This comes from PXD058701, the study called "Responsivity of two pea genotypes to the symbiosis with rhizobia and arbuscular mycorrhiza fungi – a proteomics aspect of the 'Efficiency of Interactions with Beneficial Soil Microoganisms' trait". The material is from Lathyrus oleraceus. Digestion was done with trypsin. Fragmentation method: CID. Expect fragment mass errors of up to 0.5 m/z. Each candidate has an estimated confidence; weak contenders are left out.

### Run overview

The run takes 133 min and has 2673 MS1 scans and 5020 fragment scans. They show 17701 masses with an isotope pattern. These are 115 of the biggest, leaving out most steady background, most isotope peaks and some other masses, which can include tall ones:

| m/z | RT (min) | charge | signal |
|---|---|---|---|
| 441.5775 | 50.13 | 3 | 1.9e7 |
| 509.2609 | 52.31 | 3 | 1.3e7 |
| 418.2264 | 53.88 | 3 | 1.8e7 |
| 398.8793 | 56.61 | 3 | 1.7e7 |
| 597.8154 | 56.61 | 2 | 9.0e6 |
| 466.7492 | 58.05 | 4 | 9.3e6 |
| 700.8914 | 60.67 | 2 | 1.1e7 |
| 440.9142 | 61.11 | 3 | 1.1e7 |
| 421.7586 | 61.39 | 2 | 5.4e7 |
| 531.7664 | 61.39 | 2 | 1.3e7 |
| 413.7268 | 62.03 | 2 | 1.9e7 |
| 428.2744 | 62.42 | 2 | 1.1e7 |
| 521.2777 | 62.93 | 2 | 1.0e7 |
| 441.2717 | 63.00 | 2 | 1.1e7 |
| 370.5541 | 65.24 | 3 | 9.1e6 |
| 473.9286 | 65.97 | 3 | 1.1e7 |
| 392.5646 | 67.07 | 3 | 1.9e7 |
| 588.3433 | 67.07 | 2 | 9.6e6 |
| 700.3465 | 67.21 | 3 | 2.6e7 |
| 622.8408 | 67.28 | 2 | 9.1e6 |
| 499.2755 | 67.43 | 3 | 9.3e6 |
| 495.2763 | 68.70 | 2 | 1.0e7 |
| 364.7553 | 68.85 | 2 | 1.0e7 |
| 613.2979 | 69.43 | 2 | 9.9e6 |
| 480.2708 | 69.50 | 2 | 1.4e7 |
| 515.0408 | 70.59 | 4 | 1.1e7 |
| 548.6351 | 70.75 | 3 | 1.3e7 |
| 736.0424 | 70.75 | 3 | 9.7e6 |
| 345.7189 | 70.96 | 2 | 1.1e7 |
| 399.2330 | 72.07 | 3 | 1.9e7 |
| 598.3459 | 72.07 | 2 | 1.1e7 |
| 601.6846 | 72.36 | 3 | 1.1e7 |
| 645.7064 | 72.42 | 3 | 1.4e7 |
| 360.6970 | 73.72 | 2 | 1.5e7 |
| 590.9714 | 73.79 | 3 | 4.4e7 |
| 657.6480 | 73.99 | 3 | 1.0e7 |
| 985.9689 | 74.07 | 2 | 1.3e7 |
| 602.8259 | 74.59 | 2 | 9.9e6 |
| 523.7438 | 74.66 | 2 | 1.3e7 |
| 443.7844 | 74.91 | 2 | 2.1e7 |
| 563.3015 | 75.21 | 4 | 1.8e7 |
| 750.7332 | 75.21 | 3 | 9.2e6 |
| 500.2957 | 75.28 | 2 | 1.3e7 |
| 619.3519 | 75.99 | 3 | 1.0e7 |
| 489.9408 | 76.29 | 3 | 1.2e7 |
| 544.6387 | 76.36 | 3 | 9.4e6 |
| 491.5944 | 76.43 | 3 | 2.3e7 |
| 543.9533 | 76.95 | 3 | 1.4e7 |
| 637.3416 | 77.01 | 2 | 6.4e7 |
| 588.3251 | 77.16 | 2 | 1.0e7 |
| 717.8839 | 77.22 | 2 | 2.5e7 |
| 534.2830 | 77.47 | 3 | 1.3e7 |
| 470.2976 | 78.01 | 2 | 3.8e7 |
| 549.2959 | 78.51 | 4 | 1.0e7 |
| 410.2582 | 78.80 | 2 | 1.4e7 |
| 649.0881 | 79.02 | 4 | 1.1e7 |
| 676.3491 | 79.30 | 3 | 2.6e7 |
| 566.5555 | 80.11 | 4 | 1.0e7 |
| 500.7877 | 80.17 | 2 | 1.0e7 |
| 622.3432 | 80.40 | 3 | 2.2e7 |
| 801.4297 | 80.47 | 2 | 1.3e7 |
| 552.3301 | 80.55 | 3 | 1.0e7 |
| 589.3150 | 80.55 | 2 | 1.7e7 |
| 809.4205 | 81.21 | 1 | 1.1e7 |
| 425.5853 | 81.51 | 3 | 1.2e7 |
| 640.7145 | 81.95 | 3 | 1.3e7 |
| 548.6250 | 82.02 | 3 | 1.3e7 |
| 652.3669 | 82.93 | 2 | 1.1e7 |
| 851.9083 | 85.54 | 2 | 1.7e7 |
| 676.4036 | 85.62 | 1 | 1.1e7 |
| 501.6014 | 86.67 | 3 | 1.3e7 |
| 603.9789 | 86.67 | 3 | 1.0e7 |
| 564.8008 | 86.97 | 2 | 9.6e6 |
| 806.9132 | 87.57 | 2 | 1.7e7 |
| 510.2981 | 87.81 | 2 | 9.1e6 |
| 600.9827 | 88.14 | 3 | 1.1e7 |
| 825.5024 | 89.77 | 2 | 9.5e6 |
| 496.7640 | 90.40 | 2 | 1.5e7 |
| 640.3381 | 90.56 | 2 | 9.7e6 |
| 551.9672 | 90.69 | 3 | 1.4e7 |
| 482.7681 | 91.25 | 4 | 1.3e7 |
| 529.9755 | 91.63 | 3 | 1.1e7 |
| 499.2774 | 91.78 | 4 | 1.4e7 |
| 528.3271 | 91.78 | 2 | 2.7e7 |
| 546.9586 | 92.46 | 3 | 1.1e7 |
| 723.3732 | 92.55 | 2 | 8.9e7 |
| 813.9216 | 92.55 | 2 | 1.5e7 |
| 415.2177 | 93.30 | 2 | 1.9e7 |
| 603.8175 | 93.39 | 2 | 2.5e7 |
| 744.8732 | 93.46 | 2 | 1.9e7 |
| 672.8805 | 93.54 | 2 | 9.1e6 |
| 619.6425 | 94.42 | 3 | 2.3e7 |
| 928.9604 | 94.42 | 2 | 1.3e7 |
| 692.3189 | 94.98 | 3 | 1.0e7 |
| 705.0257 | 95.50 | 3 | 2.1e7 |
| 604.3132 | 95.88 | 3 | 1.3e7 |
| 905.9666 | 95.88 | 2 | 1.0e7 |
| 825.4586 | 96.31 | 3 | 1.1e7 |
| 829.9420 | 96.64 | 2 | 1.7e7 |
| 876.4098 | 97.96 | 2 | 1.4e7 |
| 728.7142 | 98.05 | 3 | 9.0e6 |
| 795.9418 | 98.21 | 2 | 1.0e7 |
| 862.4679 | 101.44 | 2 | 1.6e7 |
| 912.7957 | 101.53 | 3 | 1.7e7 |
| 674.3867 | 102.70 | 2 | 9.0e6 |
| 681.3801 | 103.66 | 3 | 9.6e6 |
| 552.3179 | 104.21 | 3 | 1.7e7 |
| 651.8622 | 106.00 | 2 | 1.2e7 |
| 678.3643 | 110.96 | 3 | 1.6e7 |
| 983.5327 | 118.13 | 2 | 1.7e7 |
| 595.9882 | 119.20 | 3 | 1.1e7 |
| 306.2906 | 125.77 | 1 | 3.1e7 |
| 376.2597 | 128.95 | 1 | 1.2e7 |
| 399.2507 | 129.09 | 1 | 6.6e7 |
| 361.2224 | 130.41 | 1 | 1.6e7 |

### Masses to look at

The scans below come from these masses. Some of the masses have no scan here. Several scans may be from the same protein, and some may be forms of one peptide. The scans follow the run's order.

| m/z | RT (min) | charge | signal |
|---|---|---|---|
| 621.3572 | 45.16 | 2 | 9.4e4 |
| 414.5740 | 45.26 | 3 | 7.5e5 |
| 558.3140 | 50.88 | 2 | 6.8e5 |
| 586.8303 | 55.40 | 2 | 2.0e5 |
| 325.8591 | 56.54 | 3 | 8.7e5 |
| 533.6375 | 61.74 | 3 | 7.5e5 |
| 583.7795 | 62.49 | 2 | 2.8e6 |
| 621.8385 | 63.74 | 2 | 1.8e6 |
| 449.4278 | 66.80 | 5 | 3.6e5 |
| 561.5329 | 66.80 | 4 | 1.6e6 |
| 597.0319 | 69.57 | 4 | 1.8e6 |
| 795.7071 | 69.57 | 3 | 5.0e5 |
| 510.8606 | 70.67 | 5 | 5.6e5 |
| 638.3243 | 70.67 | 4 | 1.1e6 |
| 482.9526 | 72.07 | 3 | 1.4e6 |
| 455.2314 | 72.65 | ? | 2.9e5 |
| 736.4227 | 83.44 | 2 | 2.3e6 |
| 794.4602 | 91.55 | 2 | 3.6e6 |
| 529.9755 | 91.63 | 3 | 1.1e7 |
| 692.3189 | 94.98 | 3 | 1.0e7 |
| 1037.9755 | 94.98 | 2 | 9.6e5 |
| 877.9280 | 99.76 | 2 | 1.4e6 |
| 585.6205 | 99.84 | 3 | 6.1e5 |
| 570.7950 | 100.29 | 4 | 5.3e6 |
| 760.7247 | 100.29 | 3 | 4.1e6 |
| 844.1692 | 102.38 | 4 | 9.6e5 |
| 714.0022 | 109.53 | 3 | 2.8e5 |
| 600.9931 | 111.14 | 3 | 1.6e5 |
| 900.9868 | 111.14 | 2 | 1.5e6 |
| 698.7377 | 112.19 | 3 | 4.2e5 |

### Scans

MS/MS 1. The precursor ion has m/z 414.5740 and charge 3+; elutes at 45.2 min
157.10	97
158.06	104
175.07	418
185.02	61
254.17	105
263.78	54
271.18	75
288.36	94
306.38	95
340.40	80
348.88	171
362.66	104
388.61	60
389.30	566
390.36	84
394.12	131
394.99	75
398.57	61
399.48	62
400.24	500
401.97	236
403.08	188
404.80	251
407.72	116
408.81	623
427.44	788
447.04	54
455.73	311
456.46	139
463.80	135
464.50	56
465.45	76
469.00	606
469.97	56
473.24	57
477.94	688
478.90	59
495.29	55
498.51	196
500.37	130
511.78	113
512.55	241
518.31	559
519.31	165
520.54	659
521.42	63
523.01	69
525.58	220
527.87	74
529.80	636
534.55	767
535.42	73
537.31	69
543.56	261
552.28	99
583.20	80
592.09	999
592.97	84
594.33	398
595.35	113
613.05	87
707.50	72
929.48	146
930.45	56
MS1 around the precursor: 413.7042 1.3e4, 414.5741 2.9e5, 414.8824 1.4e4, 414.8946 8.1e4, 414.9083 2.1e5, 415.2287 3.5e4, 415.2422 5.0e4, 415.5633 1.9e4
Fragment ions: 157.10 is y1-H2O or b2^2+, 158.06 is y1-NH3, 175.07 is y1, 271.18 is y2-NH3, 288.36 is y2, 306.38 is b6^2+, 362.66 is b7^2+ or y10^3+, 389.30 is y3, 390.36 is y3 M+1, 408.81 is parent-H2O^3+, 427.44 is b8^2+, 456.46 is y9-H2O^2+, 465.45 is y9^2+, 469.00 is b9-H2O^2+, 477.94 is b9^2+, 500.37 is y4-H2O, 518.31 is y4, 519.31 is y4 M+1, 525.58 is b10-H2O^2+, 534.55 is b10^2+, 537.31 is b5-NH3, 543.56 is y10^2+, 929.48 is y9, 930.45 is y9 M+1
Best match: RRPSGGIETLR
Assignment confidence: 0.99
Close rivals: nothing close
Source protein: Phosphoenolpyruvate carboxylase (P51062)

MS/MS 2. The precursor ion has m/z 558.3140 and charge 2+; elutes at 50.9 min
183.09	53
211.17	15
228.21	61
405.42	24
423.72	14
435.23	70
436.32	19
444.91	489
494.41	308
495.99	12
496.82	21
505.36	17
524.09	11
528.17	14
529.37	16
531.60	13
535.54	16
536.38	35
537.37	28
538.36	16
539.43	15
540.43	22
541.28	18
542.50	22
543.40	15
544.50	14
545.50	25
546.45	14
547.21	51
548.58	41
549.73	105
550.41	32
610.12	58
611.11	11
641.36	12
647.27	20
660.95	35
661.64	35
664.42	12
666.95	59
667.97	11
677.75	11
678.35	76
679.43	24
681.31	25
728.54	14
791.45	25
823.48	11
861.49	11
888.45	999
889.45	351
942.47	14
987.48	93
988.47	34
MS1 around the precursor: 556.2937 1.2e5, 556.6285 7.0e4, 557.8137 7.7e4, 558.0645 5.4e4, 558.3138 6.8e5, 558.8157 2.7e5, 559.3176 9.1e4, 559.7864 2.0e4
Fragment ions: 228.21 is b2, 435.23 is y3, 436.32 is y3 M+1, 444.91 is y7^2+, 494.41 is y8^2+, 547.21 is y4-NH3, 678.35 is y5, 679.43 is y5 M+1, 681.31 is b6, 791.45 is y6, 888.45 is y7, 889.45 is y7 M+1, 987.48 is y8, 988.47 is y8 M+1
Best match: KVPLNEPYR
Assignment confidence: 0.99
Close rivals: nothing close
Source protein: Phosphoenolpyruvate carboxylase (P51062)

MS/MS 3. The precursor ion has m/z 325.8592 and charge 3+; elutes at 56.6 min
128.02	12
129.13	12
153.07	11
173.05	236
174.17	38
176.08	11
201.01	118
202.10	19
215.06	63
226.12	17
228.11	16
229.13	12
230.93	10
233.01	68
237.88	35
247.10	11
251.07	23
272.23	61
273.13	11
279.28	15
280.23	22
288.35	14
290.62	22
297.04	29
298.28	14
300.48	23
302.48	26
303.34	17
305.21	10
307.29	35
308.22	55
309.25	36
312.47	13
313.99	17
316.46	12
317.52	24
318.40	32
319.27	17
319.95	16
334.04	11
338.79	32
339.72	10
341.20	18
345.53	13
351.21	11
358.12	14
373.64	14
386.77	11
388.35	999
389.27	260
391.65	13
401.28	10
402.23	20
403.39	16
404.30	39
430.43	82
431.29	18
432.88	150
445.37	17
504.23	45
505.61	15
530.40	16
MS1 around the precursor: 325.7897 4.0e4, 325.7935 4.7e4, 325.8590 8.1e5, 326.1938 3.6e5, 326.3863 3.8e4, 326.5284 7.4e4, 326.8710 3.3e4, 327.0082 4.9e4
Fragment ions: 173.05 is a2, 201.01 is b2 or y3^2+, 338.79 is y5^2+, 388.35 is y6^2+
Best match: SIVFKEPR
Assignment confidence: 0.65
Close rivals: nothing close
Source protein: Phosphoenolpyruvate carboxylase (P51062), if the peptide is right

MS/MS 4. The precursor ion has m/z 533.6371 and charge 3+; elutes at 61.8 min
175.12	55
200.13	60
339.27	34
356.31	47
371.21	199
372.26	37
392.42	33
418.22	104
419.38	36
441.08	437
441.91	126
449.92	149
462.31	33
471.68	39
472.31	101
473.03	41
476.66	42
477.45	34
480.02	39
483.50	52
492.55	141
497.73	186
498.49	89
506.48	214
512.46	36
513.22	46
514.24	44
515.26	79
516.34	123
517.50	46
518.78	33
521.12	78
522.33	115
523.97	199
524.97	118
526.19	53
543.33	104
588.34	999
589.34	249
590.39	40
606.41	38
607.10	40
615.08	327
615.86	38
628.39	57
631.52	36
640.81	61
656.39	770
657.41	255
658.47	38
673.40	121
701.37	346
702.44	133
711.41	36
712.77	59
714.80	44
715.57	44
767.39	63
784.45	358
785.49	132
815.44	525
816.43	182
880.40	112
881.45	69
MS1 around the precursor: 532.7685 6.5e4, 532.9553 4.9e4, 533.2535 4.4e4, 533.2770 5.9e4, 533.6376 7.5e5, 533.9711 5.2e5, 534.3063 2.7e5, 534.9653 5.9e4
Fragment ions: 175.12 is y1, 371.21 is b3, 372.26 is b3 M+1, 418.22 is y3, 419.38 is y3 M+1, 449.92 is b8^2+, 472.31 is b4 or y8^2+, 506.48 is b9^2+, 543.33 is b5, 588.34 is y5, 589.34 is y5 M+1, 615.08 is y11^2+, 628.39 is a6, 656.39 is b6, 657.41 is b6 M+1, 701.37 is y6, 702.44 is y6 M+1, 784.45 is b7, 785.49 is b7 M+1, 815.44 is y7, 816.43 is y7 M+1
Best match: RVDTALKNIGINER
Assignment confidence: 0.99
Close rivals: nothing close
Source protein: Phosphoenolpyruvate carboxylase (P51062)

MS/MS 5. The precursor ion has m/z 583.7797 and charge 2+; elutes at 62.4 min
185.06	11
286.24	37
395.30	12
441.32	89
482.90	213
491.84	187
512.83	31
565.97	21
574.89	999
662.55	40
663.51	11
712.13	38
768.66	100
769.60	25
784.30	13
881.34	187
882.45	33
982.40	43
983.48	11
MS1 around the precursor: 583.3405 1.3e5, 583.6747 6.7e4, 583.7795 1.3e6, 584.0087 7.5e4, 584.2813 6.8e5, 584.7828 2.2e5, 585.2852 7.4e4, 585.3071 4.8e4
Fragment ions: 185.06 is b2, 286.24 is b3, 395.30 is y3, 441.32 is y7^2+, 482.90 is y8-H2O^2+, 491.84 is y8^2+, 574.89 is parent-H2O^2+, 784.30 is y6, 881.34 is y7, 882.45 is y7 M+1, 982.40 is y8, 983.48 is y8 M+1
Best match: LATPEMEYGR
Assignment confidence: 0.90
Close rivals: nothing close
Source protein: Phosphoenolpyruvate carboxylase (P51062)

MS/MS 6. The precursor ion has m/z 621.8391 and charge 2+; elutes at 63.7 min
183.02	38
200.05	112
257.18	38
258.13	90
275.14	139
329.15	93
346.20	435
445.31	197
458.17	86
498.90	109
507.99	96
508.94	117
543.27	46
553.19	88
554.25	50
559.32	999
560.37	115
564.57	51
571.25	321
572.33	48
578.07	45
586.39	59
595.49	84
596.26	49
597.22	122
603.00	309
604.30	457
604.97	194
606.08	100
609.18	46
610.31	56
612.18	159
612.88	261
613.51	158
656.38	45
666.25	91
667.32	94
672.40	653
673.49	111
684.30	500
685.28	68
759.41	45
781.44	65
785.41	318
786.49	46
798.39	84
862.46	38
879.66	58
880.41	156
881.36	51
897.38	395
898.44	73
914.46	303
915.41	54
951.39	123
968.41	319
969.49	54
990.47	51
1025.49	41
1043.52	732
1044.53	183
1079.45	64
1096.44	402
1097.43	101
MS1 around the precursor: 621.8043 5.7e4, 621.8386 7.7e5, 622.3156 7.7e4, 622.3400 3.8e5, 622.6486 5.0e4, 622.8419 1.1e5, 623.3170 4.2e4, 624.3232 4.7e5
Fragment ions: 183.02 is b2-NH3, 200.05 is b2, 257.18 is y2-H2O, 258.13 is y2-NH3, 275.14 is y2, 329.15 is b3 or y3-NH3, 346.20 is y3, 445.31 is y4, 458.17 is b4, 543.27 is a5, 553.19 is b5-H2O, 559.32 is y5, 560.37 is y5 M+1, 571.25 is b5, 572.33 is b5 M+1, 586.39 is y10^2+, 612.88 is parent-H2O^2+, 656.38 is a6, 666.25 is b6-H2O, 667.32 is b6-NH3, 672.40 is y6, 673.49 is y6 M+1, 684.30 is b6, 685.28 is b6 M+1, 781.44 is b7-NH3, 785.41 is y7, 786.49 is y7 M+1, 798.39 is b7, 880.41 is b8-NH3, 881.36 is b8-NH3 M+1, 897.38 is b8, 898.44 is b8 M+1, 914.46 is y8, 915.41 is y8 M+1, 951.39 is b9-NH3, 968.41 is b9, 969.49 is b9 M+1, 1025.49 is y9-H2O, 1043.52 is y9, 1044.53 is y9 M+1, 1079.45 is b10-NH3, 1096.44 is b10, 1097.43 is b10 M+1
Best match: AQEELINVAQK
Assignment confidence: 0.99
Close rivals: nothing close
Source protein: Phosphoenolpyruvate carboxylase (P51062)

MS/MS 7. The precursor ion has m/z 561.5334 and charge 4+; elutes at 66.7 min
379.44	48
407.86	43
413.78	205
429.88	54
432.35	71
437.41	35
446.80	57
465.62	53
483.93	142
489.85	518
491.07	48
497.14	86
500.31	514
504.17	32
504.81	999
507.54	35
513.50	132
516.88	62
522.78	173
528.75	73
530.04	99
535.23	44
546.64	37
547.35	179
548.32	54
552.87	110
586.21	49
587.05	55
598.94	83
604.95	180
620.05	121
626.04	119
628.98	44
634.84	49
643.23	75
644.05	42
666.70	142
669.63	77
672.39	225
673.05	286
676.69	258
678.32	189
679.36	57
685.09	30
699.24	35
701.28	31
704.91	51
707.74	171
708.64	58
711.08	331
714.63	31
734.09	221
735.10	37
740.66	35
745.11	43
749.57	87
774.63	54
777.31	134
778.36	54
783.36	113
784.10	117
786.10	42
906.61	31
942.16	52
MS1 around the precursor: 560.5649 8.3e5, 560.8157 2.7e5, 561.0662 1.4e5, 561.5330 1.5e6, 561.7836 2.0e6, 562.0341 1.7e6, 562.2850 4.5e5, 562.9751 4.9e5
Fragment ions: 432.35 is y4, 489.85 is b12^3+, 497.14 is y9^2+ or y13^3+, 522.78 is b13^3+, 547.35 is y5, 548.32 is y5 M+1, 626.04 is b10^2+, 672.39 is y17^3+, 676.69 is b11^2+, 678.32 is y6, 679.36 is y6 M+1, 701.28 is y12^2+, 711.08 is y18^3+, 734.09 is b12^2+, 777.31 is y7, 778.36 is y7 M+1, 783.36 is b13^2+
Best match: LDIRQESDRHTDVMDAITK
Assignment confidence: 0.99
Close rivals: nothing close
Source protein: Phosphoenolpyruvate carboxylase (P51062)

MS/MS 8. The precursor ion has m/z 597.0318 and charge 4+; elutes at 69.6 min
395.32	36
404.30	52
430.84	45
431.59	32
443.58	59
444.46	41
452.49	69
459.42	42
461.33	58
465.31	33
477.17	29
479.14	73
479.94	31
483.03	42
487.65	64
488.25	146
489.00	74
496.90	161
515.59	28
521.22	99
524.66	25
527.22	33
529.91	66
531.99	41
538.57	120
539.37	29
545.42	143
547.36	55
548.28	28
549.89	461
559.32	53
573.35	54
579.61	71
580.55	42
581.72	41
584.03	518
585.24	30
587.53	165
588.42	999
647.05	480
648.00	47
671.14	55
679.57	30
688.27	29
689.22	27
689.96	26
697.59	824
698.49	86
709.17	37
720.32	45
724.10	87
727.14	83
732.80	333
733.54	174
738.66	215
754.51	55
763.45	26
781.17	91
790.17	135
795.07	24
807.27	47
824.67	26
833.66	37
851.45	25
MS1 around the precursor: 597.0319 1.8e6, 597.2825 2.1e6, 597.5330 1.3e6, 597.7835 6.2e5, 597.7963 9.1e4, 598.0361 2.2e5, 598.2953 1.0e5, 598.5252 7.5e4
Fragment ions: 496.90 is b9^2+, 538.57 is b10-H2O^2+ or b10-NH3^2+, 587.53 is y10-H2O^2+, 647.05 is y11^2+, 697.59 is y12^2+, 720.32 is b6, 724.10 is y13-H2O^2+, 732.80 is y13^2+, 738.66 is y19^3+, 790.17 is y14^2+, 807.27 is b7
Best match: GDFRDESNATTESDIEETLKK
Assignment confidence: 0.99
Close rivals: nothing close
Source protein: Phosphoenolpyruvate carboxylase (P51062)

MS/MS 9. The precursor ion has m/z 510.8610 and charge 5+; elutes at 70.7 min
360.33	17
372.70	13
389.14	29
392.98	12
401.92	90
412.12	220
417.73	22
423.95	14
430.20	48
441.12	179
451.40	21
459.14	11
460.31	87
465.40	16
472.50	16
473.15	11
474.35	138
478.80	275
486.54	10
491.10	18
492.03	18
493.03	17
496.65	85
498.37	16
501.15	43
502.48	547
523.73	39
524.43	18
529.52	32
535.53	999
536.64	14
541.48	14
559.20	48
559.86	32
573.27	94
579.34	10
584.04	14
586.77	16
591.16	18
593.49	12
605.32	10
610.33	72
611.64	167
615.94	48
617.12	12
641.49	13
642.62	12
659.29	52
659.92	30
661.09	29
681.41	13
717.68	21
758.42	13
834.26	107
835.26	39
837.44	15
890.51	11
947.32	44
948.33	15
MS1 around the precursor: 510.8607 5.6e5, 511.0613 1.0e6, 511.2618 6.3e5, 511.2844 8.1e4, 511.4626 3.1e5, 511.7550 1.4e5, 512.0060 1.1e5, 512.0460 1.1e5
Fragment ions: 389.14 is b4, 412.12 is y12^3+, 441.12 is y13^3+ or y8^2+, 474.35 is b9^2+, 478.80 is y14^3+, 502.48 is y15^3+, 535.53 is y16^3+, 573.27 is b6-H2O or y17^3+, 611.64 is y18^3+, 615.94 is b12^2+, 659.29 is b13^2+, 717.68 is y14^2+, 834.26 is b8, 947.32 is b9, 948.33 is b9 M+1
Best match: AM(+15.99)GLSDQDIVALSGGHTIGAAHKER
Assignment confidence: 0.99
Close rivals: nothing close
Source protein: L-ascorbate peroxidase, cytosolic (APX1, P48534)

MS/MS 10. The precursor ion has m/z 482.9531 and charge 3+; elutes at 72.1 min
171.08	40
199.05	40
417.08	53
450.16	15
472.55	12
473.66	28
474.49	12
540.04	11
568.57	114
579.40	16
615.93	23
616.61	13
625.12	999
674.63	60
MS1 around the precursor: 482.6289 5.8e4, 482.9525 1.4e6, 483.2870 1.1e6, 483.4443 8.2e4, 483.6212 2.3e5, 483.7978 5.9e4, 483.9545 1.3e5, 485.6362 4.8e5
Fragment ions: 171.08 is a2, 199.05 is b2, 568.57 is y9^2+, 615.93 is y10-H2O^2+, 625.12 is y10^2+, 674.63 is y11^2+
Best match: VVLGDIRDKLYR
Assignment confidence: 0.90
Close rivals: nothing close
Source protein: a variant or close relative of Phosphoenolpyruvate carboxylase (P51062)

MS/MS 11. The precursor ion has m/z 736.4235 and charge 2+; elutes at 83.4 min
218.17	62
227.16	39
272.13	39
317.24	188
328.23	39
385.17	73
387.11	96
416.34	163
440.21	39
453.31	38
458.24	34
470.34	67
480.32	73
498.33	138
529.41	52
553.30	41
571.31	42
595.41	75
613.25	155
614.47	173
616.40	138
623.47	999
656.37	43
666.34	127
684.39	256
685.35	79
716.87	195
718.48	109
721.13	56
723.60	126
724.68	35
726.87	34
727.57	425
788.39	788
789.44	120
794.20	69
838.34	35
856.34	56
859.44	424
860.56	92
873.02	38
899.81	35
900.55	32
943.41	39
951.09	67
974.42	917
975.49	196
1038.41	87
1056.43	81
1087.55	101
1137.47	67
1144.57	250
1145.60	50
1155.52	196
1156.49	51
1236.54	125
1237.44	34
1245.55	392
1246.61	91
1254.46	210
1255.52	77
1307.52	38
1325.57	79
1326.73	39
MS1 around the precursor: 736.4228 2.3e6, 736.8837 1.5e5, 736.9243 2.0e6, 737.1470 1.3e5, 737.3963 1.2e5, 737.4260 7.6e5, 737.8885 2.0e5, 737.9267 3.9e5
Fragment ions: 218.17 is y2, 227.16 is b2, 317.24 is y3, 328.23 is b3, 385.17 is b4, 416.34 is y4, 470.34 is a5, 480.32 is b5-H2O, 498.33 is b5, 529.41 is y5, 595.41 is b6-H2O, 613.25 is b6, 614.47 is y13-H2O^2+, 616.40 is y6, 623.47 is y13^2+, 656.37 is a7, 666.34 is b7-H2O, 684.39 is b7, 685.35 is b7 M+1, 727.57 is parent-H2O^2+, 788.39 is y8, 789.44 is y8 M+1, 838.34 is b9-H2O, 856.34 is b9, 859.44 is y9, 860.56 is y9 M+1, 943.41 is b10, 974.42 is y10, 975.49 is y10 M+1, 1038.41 is b11-H2O, 1056.43 is b11, 1087.55 is y11, 1137.47 is b12-H2O, 1144.57 is y12, 1145.60 is y12 M+1, 1155.52 is b12, 1156.49 is b12 M+1, 1236.54 is b13-H2O, 1237.44 is b13-H2O M+1, 1245.55 is y13, 1246.61 is y13 M+1, 1254.46 is b13, 1255.52 is b13 M+1, 1307.52 is b14-H2O, 1325.57 is b14, 1326.73 is b14 M+1
Best match: LITGLDAGDSIVVAK
Assignment confidence: 0.99
Close rivals: nothing close
Source protein: Phosphoenolpyruvate carboxylase (P51062)

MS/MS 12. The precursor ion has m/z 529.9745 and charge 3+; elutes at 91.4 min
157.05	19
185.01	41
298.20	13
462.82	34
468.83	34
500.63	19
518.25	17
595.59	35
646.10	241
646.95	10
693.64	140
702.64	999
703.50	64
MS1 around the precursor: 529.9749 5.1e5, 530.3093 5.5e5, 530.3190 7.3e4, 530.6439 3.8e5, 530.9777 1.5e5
Fragment ions: 185.01 is b2, 298.20 is b3, 468.83 is y12^3+, 595.59 is y10^2+, 646.10 is y11^2+, 693.64 is y12-H2O^2+, 702.64 is y12^2+
Best match: ALLTDSVFRPLVEK
Assignment confidence: 0.60
Close rivals: nothing close
Source protein: L-ascorbate peroxidase, cytosolic (APX1, P48534), if the peptide is right

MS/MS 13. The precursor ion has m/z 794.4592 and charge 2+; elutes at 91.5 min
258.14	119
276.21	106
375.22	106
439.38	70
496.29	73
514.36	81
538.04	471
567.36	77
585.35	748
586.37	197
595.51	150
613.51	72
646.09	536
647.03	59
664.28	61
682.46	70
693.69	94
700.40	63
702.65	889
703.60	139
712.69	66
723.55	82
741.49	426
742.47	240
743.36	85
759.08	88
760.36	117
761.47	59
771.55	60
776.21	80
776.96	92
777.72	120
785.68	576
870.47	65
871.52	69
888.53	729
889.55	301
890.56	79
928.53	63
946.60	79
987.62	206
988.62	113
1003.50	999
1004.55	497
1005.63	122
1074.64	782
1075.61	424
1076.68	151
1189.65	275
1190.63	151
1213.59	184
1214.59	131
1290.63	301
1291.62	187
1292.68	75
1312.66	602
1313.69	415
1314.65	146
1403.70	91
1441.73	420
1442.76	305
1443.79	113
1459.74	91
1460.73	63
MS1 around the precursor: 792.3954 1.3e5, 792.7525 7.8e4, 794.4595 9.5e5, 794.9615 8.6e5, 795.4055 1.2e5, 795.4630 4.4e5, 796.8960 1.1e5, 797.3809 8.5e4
Fragment ions: 258.14 is y2-H2O, 276.21 is y2, 375.22 is y3, 496.29 is b5-H2O, 514.36 is b5, 538.04 is y9^2+, 567.36 is y5-H2O, 585.35 is y5, 586.37 is y5 M+1, 595.51 is y10^2+, 646.09 is y11^2+, 682.46 is b7-H2O, 700.40 is b7, 702.65 is y12^2+, 741.49 is y6, 742.47 is y6 M+1, 759.08 is y13^2+, 785.68 is parent-H2O^2+, 870.47 is y7-H2O, 871.52 is y7-NH3, 888.53 is y7, 889.55 is y7 M+1, 987.62 is y8, 988.62 is y8 M+1, 1003.50 is b9, 1004.55 is b9 M+1, 1074.64 is y9, 1075.61 is y9 M+1, 1189.65 is y10, 1190.63 is y10 M+1, 1213.59 is b11, 1214.59 is b11 M+1, 1290.63 is y11, 1291.62 is y11 M+1, 1312.66 is b12, 1313.69 is b12 M+1, 1403.70 is y12, 1441.73 is b13, 1442.76 is b13 M+1
Best match: ALLTDSVFRPLVEK
Assignment confidence: 0.99
Close rivals: nothing close
Source protein: L-ascorbate peroxidase, cytosolic (APX1, P48534)

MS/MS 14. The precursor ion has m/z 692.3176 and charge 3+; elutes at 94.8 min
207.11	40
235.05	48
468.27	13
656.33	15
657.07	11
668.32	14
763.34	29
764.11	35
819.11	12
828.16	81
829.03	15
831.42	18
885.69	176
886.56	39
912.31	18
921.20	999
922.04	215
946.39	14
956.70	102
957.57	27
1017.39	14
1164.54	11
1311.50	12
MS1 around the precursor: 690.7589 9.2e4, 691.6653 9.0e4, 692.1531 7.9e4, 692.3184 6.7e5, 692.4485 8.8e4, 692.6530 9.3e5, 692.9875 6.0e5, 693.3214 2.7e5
Fragment ions: 207.11 is a2, 235.05 is b2, 468.27 is y4, 668.32 is y6, 763.34 is y13^2+, 764.11 is b7, 828.16 is y14^2+, 831.42 is y7, 885.69 is y15^2+, 921.20 is y16^2+, 946.39 is y8, 956.70 is y17^2+, 1017.39 is y9, 1164.54 is y10, 1311.50 is y11
Best match: YAADEDVFFADYAEAHLK
Assignment confidence: 0.99
Close rivals: nothing close
Source protein: L-ascorbate peroxidase, cytosolic (APX1, P48534)

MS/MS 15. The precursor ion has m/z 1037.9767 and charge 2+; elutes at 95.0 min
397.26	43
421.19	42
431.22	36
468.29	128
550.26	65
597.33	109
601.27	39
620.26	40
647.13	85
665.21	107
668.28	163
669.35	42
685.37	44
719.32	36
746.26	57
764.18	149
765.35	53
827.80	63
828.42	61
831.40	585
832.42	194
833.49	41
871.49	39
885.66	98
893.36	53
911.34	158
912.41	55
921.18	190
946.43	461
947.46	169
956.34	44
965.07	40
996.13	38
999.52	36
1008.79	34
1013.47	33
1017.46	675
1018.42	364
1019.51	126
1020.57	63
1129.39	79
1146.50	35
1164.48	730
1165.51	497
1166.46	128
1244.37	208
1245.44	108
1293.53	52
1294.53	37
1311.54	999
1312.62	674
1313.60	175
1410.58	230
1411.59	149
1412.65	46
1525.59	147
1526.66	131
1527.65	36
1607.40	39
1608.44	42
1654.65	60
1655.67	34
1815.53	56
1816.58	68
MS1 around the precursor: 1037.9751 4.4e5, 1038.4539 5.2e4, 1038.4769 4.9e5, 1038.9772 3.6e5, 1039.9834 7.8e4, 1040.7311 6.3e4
Same neutral mass as scan 14, in a different charge state and at about the same time. Shared peaks include scan 14's y8, y9, y10, y11, y14^2+, y15^2+, y16^2+ and y17^2+.
Fragment ions: 397.26 is y3, 421.19 is b4, 468.29 is y4, 550.26 is b5, 597.33 is y5, 647.13 is b6-H2O, 665.21 is b6, 668.28 is y6, 669.35 is y6 M+1, 746.26 is b7-H2O, 764.18 is b7, 765.35 is b7 M+1, 827.80 is y14^2+, 831.40 is y7, 832.42 is y7 M+1, 885.66 is y15^2+, 893.36 is b8-H2O, 911.34 is b8, 912.41 is b8 M+1, 921.18 is y16^2+, 946.43 is y8, 947.46 is y8 M+1, 956.34 is y17^2+, 999.52 is y9-H2O, 1017.46 is y9, 1018.42 is y9 M+1, 1129.39 is b10, 1146.50 is y10-H2O, 1164.48 is y10, 1165.51 is y10 M+1, 1244.37 is b11, 1245.44 is b11 M+1, 1293.53 is y11-H2O, 1311.54 is y11, 1312.62 is y11 M+1, 1410.58 is y12, 1411.59 is y12 M+1, 1525.59 is y13, 1526.66 is y13 M+1, 1654.65 is y14, 1655.67 is y14 M+1, 1815.53 is b16, 1816.58 is b16 M+1
Best match: YAADEDVFFADYAEAHLK
Assignment confidence: 0.99
Close rivals: nothing close
Source protein: L-ascorbate peroxidase, cytosolic (APX1, P48534)

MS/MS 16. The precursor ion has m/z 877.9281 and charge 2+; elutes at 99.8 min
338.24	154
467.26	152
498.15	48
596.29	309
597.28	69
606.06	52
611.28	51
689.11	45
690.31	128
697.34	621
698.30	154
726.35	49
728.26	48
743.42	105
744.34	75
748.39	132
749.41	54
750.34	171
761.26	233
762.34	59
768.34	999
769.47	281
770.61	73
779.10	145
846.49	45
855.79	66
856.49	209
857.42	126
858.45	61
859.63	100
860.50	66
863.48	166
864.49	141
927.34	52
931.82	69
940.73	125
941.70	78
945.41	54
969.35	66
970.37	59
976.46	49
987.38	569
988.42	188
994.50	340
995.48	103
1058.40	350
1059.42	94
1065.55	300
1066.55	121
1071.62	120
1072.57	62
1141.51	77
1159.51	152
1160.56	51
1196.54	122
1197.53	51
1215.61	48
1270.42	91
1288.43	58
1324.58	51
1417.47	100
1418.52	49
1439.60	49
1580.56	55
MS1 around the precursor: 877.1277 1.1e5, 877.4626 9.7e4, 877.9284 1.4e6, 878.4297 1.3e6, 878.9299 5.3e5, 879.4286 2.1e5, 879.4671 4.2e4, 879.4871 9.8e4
Fragment ions: 338.24 is y2, 467.26 is y3, 596.29 is y4, 597.28 is y4 M+1, 690.31 is b6, 697.34 is y5, 698.30 is y5 M+1, 743.42 is b7-H2O, 750.34 is y6-H2O, 761.26 is b7, 762.34 is b7 M+1, 768.34 is y6, 769.47 is y6 M+1, 846.49 is a8, 856.49 is b8-H2O, 863.48 is y7-H2O, 969.35 is b9-H2O, 976.46 is y8-H2O, 987.38 is b9, 988.42 is b9 M+1, 994.50 is y8, 995.48 is y8 M+1, 1058.40 is b10, 1059.42 is b10 M+1, 1065.55 is y9, 1066.55 is y9 M+1, 1141.51 is b11-H2O, 1159.51 is b11, 1160.56 is b11 M+1, 1196.54 is y10, 1197.53 is y10 M+1, 1324.58 is y11, 1439.60 is y12
Best match: ALMDQMAIIATEEYR
Assignment confidence: 0.99
Close rivals: nothing close
Source protein: Phosphoenolpyruvate carboxylase (P51062)

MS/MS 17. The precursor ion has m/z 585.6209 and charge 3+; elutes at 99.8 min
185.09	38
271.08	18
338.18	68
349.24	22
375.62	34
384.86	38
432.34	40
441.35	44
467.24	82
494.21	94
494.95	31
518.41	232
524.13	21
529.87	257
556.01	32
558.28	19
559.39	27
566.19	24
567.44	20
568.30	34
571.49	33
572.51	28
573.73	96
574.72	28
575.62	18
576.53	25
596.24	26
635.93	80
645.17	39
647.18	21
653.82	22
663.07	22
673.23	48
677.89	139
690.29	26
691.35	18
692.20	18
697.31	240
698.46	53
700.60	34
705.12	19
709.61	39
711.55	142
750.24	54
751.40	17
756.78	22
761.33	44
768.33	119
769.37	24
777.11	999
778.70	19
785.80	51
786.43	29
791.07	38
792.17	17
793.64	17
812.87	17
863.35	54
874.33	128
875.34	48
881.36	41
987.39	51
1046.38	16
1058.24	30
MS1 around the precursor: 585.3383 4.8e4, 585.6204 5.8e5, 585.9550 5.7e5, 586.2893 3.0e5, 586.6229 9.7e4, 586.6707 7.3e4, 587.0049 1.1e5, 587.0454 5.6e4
Same neutral mass as scan 16, in a different charge state and at about the same time. Shared peaks include scan 16's b6, b7, b9, y2, y3, y4, y5 and y6.
Fragment ions: 185.09 is b2, 338.18 is y2, 349.24 is y5^2+, 441.35 is y7^2+, 467.24 is y3, 494.21 is b9^2+, 529.87 is b10^2+, 559.39 is b5, 596.24 is y4, 663.07 is y11^2+, 673.23 is b6-NH3, 690.29 is b6, 697.31 is y5, 698.46 is y5 M+1, 711.55 is y12-H2O^2+, 761.33 is b7, 768.33 is y6, 769.37 is y6 M+1, 777.11 is y13-H2O^2+, 785.80 is y13^2+, 874.33 is b8, 875.34 is b8 M+1, 881.36 is y7, 987.39 is b9
Best match: ALMDQMAIIATEEYR
Assignment confidence: 0.99
Close rivals: nothing close
Source protein: Phosphoenolpyruvate carboxylase (P51062)

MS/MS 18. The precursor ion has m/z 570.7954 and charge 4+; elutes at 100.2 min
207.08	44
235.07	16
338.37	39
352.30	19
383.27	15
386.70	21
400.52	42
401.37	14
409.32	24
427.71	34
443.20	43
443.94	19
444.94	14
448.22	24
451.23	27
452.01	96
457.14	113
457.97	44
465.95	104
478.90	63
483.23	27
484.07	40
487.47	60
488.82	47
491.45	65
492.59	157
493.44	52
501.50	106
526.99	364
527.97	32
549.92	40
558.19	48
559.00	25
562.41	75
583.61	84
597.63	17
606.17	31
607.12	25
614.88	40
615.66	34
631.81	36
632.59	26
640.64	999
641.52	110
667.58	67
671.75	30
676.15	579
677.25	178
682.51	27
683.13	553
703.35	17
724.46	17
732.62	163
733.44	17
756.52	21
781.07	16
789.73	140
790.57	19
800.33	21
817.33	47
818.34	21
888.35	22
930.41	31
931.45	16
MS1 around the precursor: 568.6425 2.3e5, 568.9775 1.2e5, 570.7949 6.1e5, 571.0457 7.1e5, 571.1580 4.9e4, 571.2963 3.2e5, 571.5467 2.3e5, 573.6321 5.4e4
Fragment ions: 207.08 is a2, 465.95 is b8^2+, 501.50 is b9^2+, 526.99 is y14^3+ or y9^2+, 583.61 is y10^2+, 614.88 is b11^2+, 640.64 is y11^2+, 676.15 is y12^2+, 683.13 is y18^3+, 732.62 is y13^2+, 789.73 is y14^2+, 800.33 is b7-NH3, 817.33 is b7, 818.34 is b7 M+1, 930.41 is b8, 931.45 is b8 M+1
Best match: SFSHMLNLANLAEEVQIAHR
Assignment confidence: 0.90
Close rivals: nothing close
Source protein: Phosphoenolpyruvate carboxylase (P51062)

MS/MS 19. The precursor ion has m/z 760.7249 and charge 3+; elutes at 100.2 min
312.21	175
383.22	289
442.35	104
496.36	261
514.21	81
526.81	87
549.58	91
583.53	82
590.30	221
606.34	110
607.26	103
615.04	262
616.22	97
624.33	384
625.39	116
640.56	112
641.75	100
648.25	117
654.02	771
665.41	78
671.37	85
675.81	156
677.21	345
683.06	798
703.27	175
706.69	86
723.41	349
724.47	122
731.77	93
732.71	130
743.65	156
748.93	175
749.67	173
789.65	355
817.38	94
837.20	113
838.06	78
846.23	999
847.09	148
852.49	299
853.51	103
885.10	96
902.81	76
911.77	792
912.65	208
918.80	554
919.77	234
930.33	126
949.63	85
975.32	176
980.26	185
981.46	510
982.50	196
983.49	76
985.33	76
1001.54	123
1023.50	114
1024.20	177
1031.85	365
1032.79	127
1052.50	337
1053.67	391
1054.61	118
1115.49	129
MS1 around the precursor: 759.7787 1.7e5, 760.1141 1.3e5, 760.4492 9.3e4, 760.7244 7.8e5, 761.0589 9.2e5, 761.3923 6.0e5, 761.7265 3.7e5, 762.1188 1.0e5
The same neutral mass as scan 18, at another charge and at about the same time. Shared peaks include that scan's b7, b11^2+, y10^2+, y11^2+, y12^2+, y13^2+, y14^2+ and y18^3+.
Fragment ions: 312.21 is y2, 383.22 is y3, 496.36 is y4, 526.81 is y9^2+ or y14^3+, 583.53 is y10^2+, 590.30 is b5, 615.04 is b11^2+, 624.33 is y5, 625.39 is y5 M+1, 640.56 is y11^2+, 654.02 is y17^3+, 675.81 is y12^2+, 683.06 is y18^3+, 703.27 is b6, 723.41 is y6, 724.47 is y6 M+1, 732.71 is y13^2+, 789.65 is y14^2+, 817.38 is b7, 846.23 is y15^2+, 852.49 is y7, 853.51 is y7 M+1, 911.77 is y16^2+, 949.63 is b17^2+, 980.26 is y17^2+, 981.46 is y8, 982.50 is y8 M+1, 985.33 is b18^2+, 1001.54 is b9, 1023.50 is y18^2+, 1052.50 is y9, 1053.67 is b19^2+, 1115.49 is b10
Best match: SFSHMLNLANLAEEVQIAHR
Assignment confidence: 0.99
Close rivals: nothing close
Source protein: Phosphoenolpyruvate carboxylase (P51062)

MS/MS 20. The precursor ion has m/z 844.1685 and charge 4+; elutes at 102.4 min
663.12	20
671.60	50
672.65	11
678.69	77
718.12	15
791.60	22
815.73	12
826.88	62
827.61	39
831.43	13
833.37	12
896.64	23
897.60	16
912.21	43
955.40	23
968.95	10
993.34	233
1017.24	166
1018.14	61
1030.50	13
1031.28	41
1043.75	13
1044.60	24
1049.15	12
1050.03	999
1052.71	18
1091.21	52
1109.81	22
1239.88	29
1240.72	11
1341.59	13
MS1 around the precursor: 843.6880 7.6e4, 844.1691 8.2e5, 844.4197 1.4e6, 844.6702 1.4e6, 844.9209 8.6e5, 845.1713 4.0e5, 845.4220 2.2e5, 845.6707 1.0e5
Fragment ions: 826.88 is y22^3+, 993.34 is b9, 1017.24 is y18^2+, 1109.81 is y20^2+, 1239.88 is y22^2+
Best match: NIGINERVPYNAPLIQFSSWMGGDRDGNPR
Assignment confidence: 0.90
Close rivals: nothing close
Source protein: Phosphoenolpyruvate carboxylase (P51062)

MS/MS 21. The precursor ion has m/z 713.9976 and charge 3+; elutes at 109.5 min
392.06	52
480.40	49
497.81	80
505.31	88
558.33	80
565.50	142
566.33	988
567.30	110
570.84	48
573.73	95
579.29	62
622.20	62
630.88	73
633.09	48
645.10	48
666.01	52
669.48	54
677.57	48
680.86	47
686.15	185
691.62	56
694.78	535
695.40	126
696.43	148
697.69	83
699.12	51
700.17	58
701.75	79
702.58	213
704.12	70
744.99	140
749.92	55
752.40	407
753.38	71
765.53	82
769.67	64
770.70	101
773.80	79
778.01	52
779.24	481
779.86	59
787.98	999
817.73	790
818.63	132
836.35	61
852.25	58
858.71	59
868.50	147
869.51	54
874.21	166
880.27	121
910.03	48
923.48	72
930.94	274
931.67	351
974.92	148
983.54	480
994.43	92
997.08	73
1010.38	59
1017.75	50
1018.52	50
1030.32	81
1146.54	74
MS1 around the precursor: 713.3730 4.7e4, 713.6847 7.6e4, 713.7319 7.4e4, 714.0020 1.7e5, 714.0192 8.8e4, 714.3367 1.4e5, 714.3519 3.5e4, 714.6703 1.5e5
Fragment ions: 497.81 is y7^2+, 566.33 is y4, 567.30 is y4 M+1, 573.73 is b9^2+, 579.29 is y8^2+, 630.88 is b10^2+, 645.10 is y9^2+, 694.78 is b11^2+, 702.58 is y10^2+, 752.40 is y5, 753.38 is y5 M+1, 787.98 is b12^2+, 836.35 is b13^2+, 880.27 is y6, 910.03 is b14^2+, 974.92 is b15-NH3^2+ or b15-H2O^2+, 983.54 is b8 or b15^2+, 994.43 is y7, 1146.54 is b9
Best match: NLHMLQDMYNQWPFFR
Assignment confidence: 0.90
Close rivals: nothing close
Source protein: Phosphoenolpyruvate carboxylase (P51062)

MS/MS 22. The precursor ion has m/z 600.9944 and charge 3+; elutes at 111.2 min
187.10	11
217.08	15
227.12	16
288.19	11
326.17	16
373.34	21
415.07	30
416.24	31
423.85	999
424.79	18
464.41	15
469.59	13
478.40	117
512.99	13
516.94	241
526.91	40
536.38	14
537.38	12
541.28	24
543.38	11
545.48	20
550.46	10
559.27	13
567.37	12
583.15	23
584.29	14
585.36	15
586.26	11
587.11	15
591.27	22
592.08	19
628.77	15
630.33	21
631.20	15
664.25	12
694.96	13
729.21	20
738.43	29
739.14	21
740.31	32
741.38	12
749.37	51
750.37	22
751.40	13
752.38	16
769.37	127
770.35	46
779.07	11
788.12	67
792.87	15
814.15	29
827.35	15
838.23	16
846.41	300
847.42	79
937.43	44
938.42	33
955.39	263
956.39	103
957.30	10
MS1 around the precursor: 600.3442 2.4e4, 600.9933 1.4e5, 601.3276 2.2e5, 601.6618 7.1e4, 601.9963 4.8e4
Fragment ions: 416.24 is y3, 423.85 is y7^2+, 478.40 is b8^2+, 516.94 is y8^2+, 526.91 is b9^2+, 541.28 is b5, 591.27 is b10-H2O^2+, 738.43 is y12^2+, 749.37 is y6, 750.37 is y6 M+1, 769.37 is b7, 770.35 is b7 M+1, 788.12 is y13^2+, 846.41 is y7, 847.42 is y7 M+1, 937.43 is b8-H2O, 955.39 is b8, 956.39 is b8 M+1
Best match: LLVSQDLWPFGEQLR
Assignment confidence: 0.99
Close rivals: nothing close
Source protein: Phosphoenolpyruvate carboxylase (P51062) (or a close relative)

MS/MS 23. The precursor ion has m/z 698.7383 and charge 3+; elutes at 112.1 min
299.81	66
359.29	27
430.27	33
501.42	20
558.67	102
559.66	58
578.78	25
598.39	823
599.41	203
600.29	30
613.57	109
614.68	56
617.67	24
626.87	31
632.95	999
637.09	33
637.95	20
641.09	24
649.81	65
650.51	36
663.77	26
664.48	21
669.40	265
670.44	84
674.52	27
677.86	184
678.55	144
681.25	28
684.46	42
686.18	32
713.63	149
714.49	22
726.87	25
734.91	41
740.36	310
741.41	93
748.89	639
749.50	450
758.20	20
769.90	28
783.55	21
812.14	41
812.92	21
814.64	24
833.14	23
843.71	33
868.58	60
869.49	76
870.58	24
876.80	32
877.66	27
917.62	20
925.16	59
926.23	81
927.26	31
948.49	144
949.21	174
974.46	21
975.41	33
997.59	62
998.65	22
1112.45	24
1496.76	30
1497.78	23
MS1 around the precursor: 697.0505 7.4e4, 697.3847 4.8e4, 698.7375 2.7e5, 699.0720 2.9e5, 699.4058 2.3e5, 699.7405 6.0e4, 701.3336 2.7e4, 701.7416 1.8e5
Fragment ions: 299.81 is y6^2+, 359.29 is y3, 430.27 is y4, 501.42 is y5, 598.39 is y6, 599.41 is y6 M+1, 613.57 is b11^2+, 632.95 is y18^3+, 669.40 is y7, 670.44 is y7 M+1, 677.86 is b12^2+, 713.63 is b13^2+, 740.36 is y8, 741.41 is y8 M+1, 748.89 is b14^2+, 769.90 is y15^2+, 833.14 is b16^2+, 868.58 is b17^2+, 869.49 is y9, 870.58 is y9 M+1, 925.16 is b18^2+, 948.49 is y18^2+, 997.59 is b9, 998.65 is b9 M+1, 1496.76 is b14, 1497.78 is b14 M+1
Best match: VVPLFEKLADLEAAPAALAR
Assignment confidence: 0.99
Close rivals: nothing close
Source protein: Phosphoenolpyruvate carboxylase (P51062)

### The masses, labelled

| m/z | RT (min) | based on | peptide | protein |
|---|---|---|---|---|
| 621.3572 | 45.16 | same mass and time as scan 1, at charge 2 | RRPSGGIETLR | Phosphoenolpyruvate carboxylase (P51062) |
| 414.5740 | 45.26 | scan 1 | RRPSGGIETLR | Phosphoenolpyruvate carboxylase (P51062) |
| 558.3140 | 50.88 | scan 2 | KVPLNEPYR | Phosphoenolpyruvate carboxylase (P51062) |
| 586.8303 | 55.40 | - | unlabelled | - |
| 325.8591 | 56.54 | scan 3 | SIVFKEPR (uncertain) | Phosphoenolpyruvate carboxylase (P51062), if the peptide is right |
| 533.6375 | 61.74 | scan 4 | RVDTALKNIGINER | Phosphoenolpyruvate carboxylase (P51062) |
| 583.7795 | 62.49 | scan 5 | LATPEMEYGR | Phosphoenolpyruvate carboxylase (P51062) |
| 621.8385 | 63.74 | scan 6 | AQEELINVAQK | Phosphoenolpyruvate carboxylase (P51062) |
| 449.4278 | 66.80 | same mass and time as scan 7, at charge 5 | LDIRQESDRHTDVMDAITK | Phosphoenolpyruvate carboxylase (P51062) |
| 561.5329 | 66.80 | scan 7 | LDIRQESDRHTDVMDAITK | Phosphoenolpyruvate carboxylase (P51062) |
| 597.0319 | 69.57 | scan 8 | GDFRDESNATTESDIEETLKK | Phosphoenolpyruvate carboxylase (P51062) |
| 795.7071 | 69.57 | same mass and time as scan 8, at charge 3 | GDFRDESNATTESDIEETLKK | Phosphoenolpyruvate carboxylase (P51062) |
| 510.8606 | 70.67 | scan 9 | AM(+15.99)GLSDQDIVALSGGHTIGAAHKER | APX1 |
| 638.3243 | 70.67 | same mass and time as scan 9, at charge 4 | AM(+15.99)GLSDQDIVALSGGHTIGAAHKER | APX1 |
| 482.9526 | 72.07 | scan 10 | VVLGDIRDKLYR | a variant or close relative of Phosphoenolpyruvate carboxylase (P51062) |
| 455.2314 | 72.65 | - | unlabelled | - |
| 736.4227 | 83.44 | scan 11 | LITGLDAGDSIVVAK | Phosphoenolpyruvate carboxylase (P51062) |
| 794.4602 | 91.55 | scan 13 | ALLTDSVFRPLVEK | APX1 |
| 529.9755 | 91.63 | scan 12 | ALLTDSVFRPLVEK (uncertain) | APX1, if the peptide is right |
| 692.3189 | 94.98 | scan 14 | YAADEDVFFADYAEAHLK | APX1 |
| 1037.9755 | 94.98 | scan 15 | YAADEDVFFADYAEAHLK | APX1 |
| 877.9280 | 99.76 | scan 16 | ALMDQMAIIATEEYR | Phosphoenolpyruvate carboxylase (P51062) |
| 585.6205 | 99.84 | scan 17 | ALMDQMAIIATEEYR | Phosphoenolpyruvate carboxylase (P51062) |
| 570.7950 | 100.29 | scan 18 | SFSHMLNLANLAEEVQIAHR | Phosphoenolpyruvate carboxylase (P51062) |
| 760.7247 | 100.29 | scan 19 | SFSHMLNLANLAEEVQIAHR | Phosphoenolpyruvate carboxylase (P51062) |
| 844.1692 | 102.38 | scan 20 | NIGINERVPYNAPLIQFSSWMGGDRDGNPR | Phosphoenolpyruvate carboxylase (P51062) |
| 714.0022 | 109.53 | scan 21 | NLHMLQDMYNQWPFFR | Phosphoenolpyruvate carboxylase (P51062) |
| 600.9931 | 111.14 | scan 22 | LLVSQDLWPFGEQLR | Phosphoenolpyruvate carboxylase (P51062) (or a close relative) |
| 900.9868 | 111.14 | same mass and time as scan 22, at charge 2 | LLVSQDLWPFGEQLR | Phosphoenolpyruvate carboxylase (P51062) (or a close relative) |
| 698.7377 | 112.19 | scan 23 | VVPLFEKLADLEAAPAALAR | Phosphoenolpyruvate carboxylase (P51062) |

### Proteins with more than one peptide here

- Scans 1, 2, 4, 5, 6, 7, 8, 10, 11, 16, 17, 18, 19, 20, 21, 22 and 23: 15 peptides of Phosphoenolpyruvate carboxylase (P51062) or of its close relatives. Scan 3 may belong here too.
- Scans 9, 13, 14 and 15: 3 peptides of L-ascorbate peroxidase, cytosolic (APX1, P48534). These scans cover residues 148-172 and 210-241 of its 250 residues. Scan 12 may belong here too.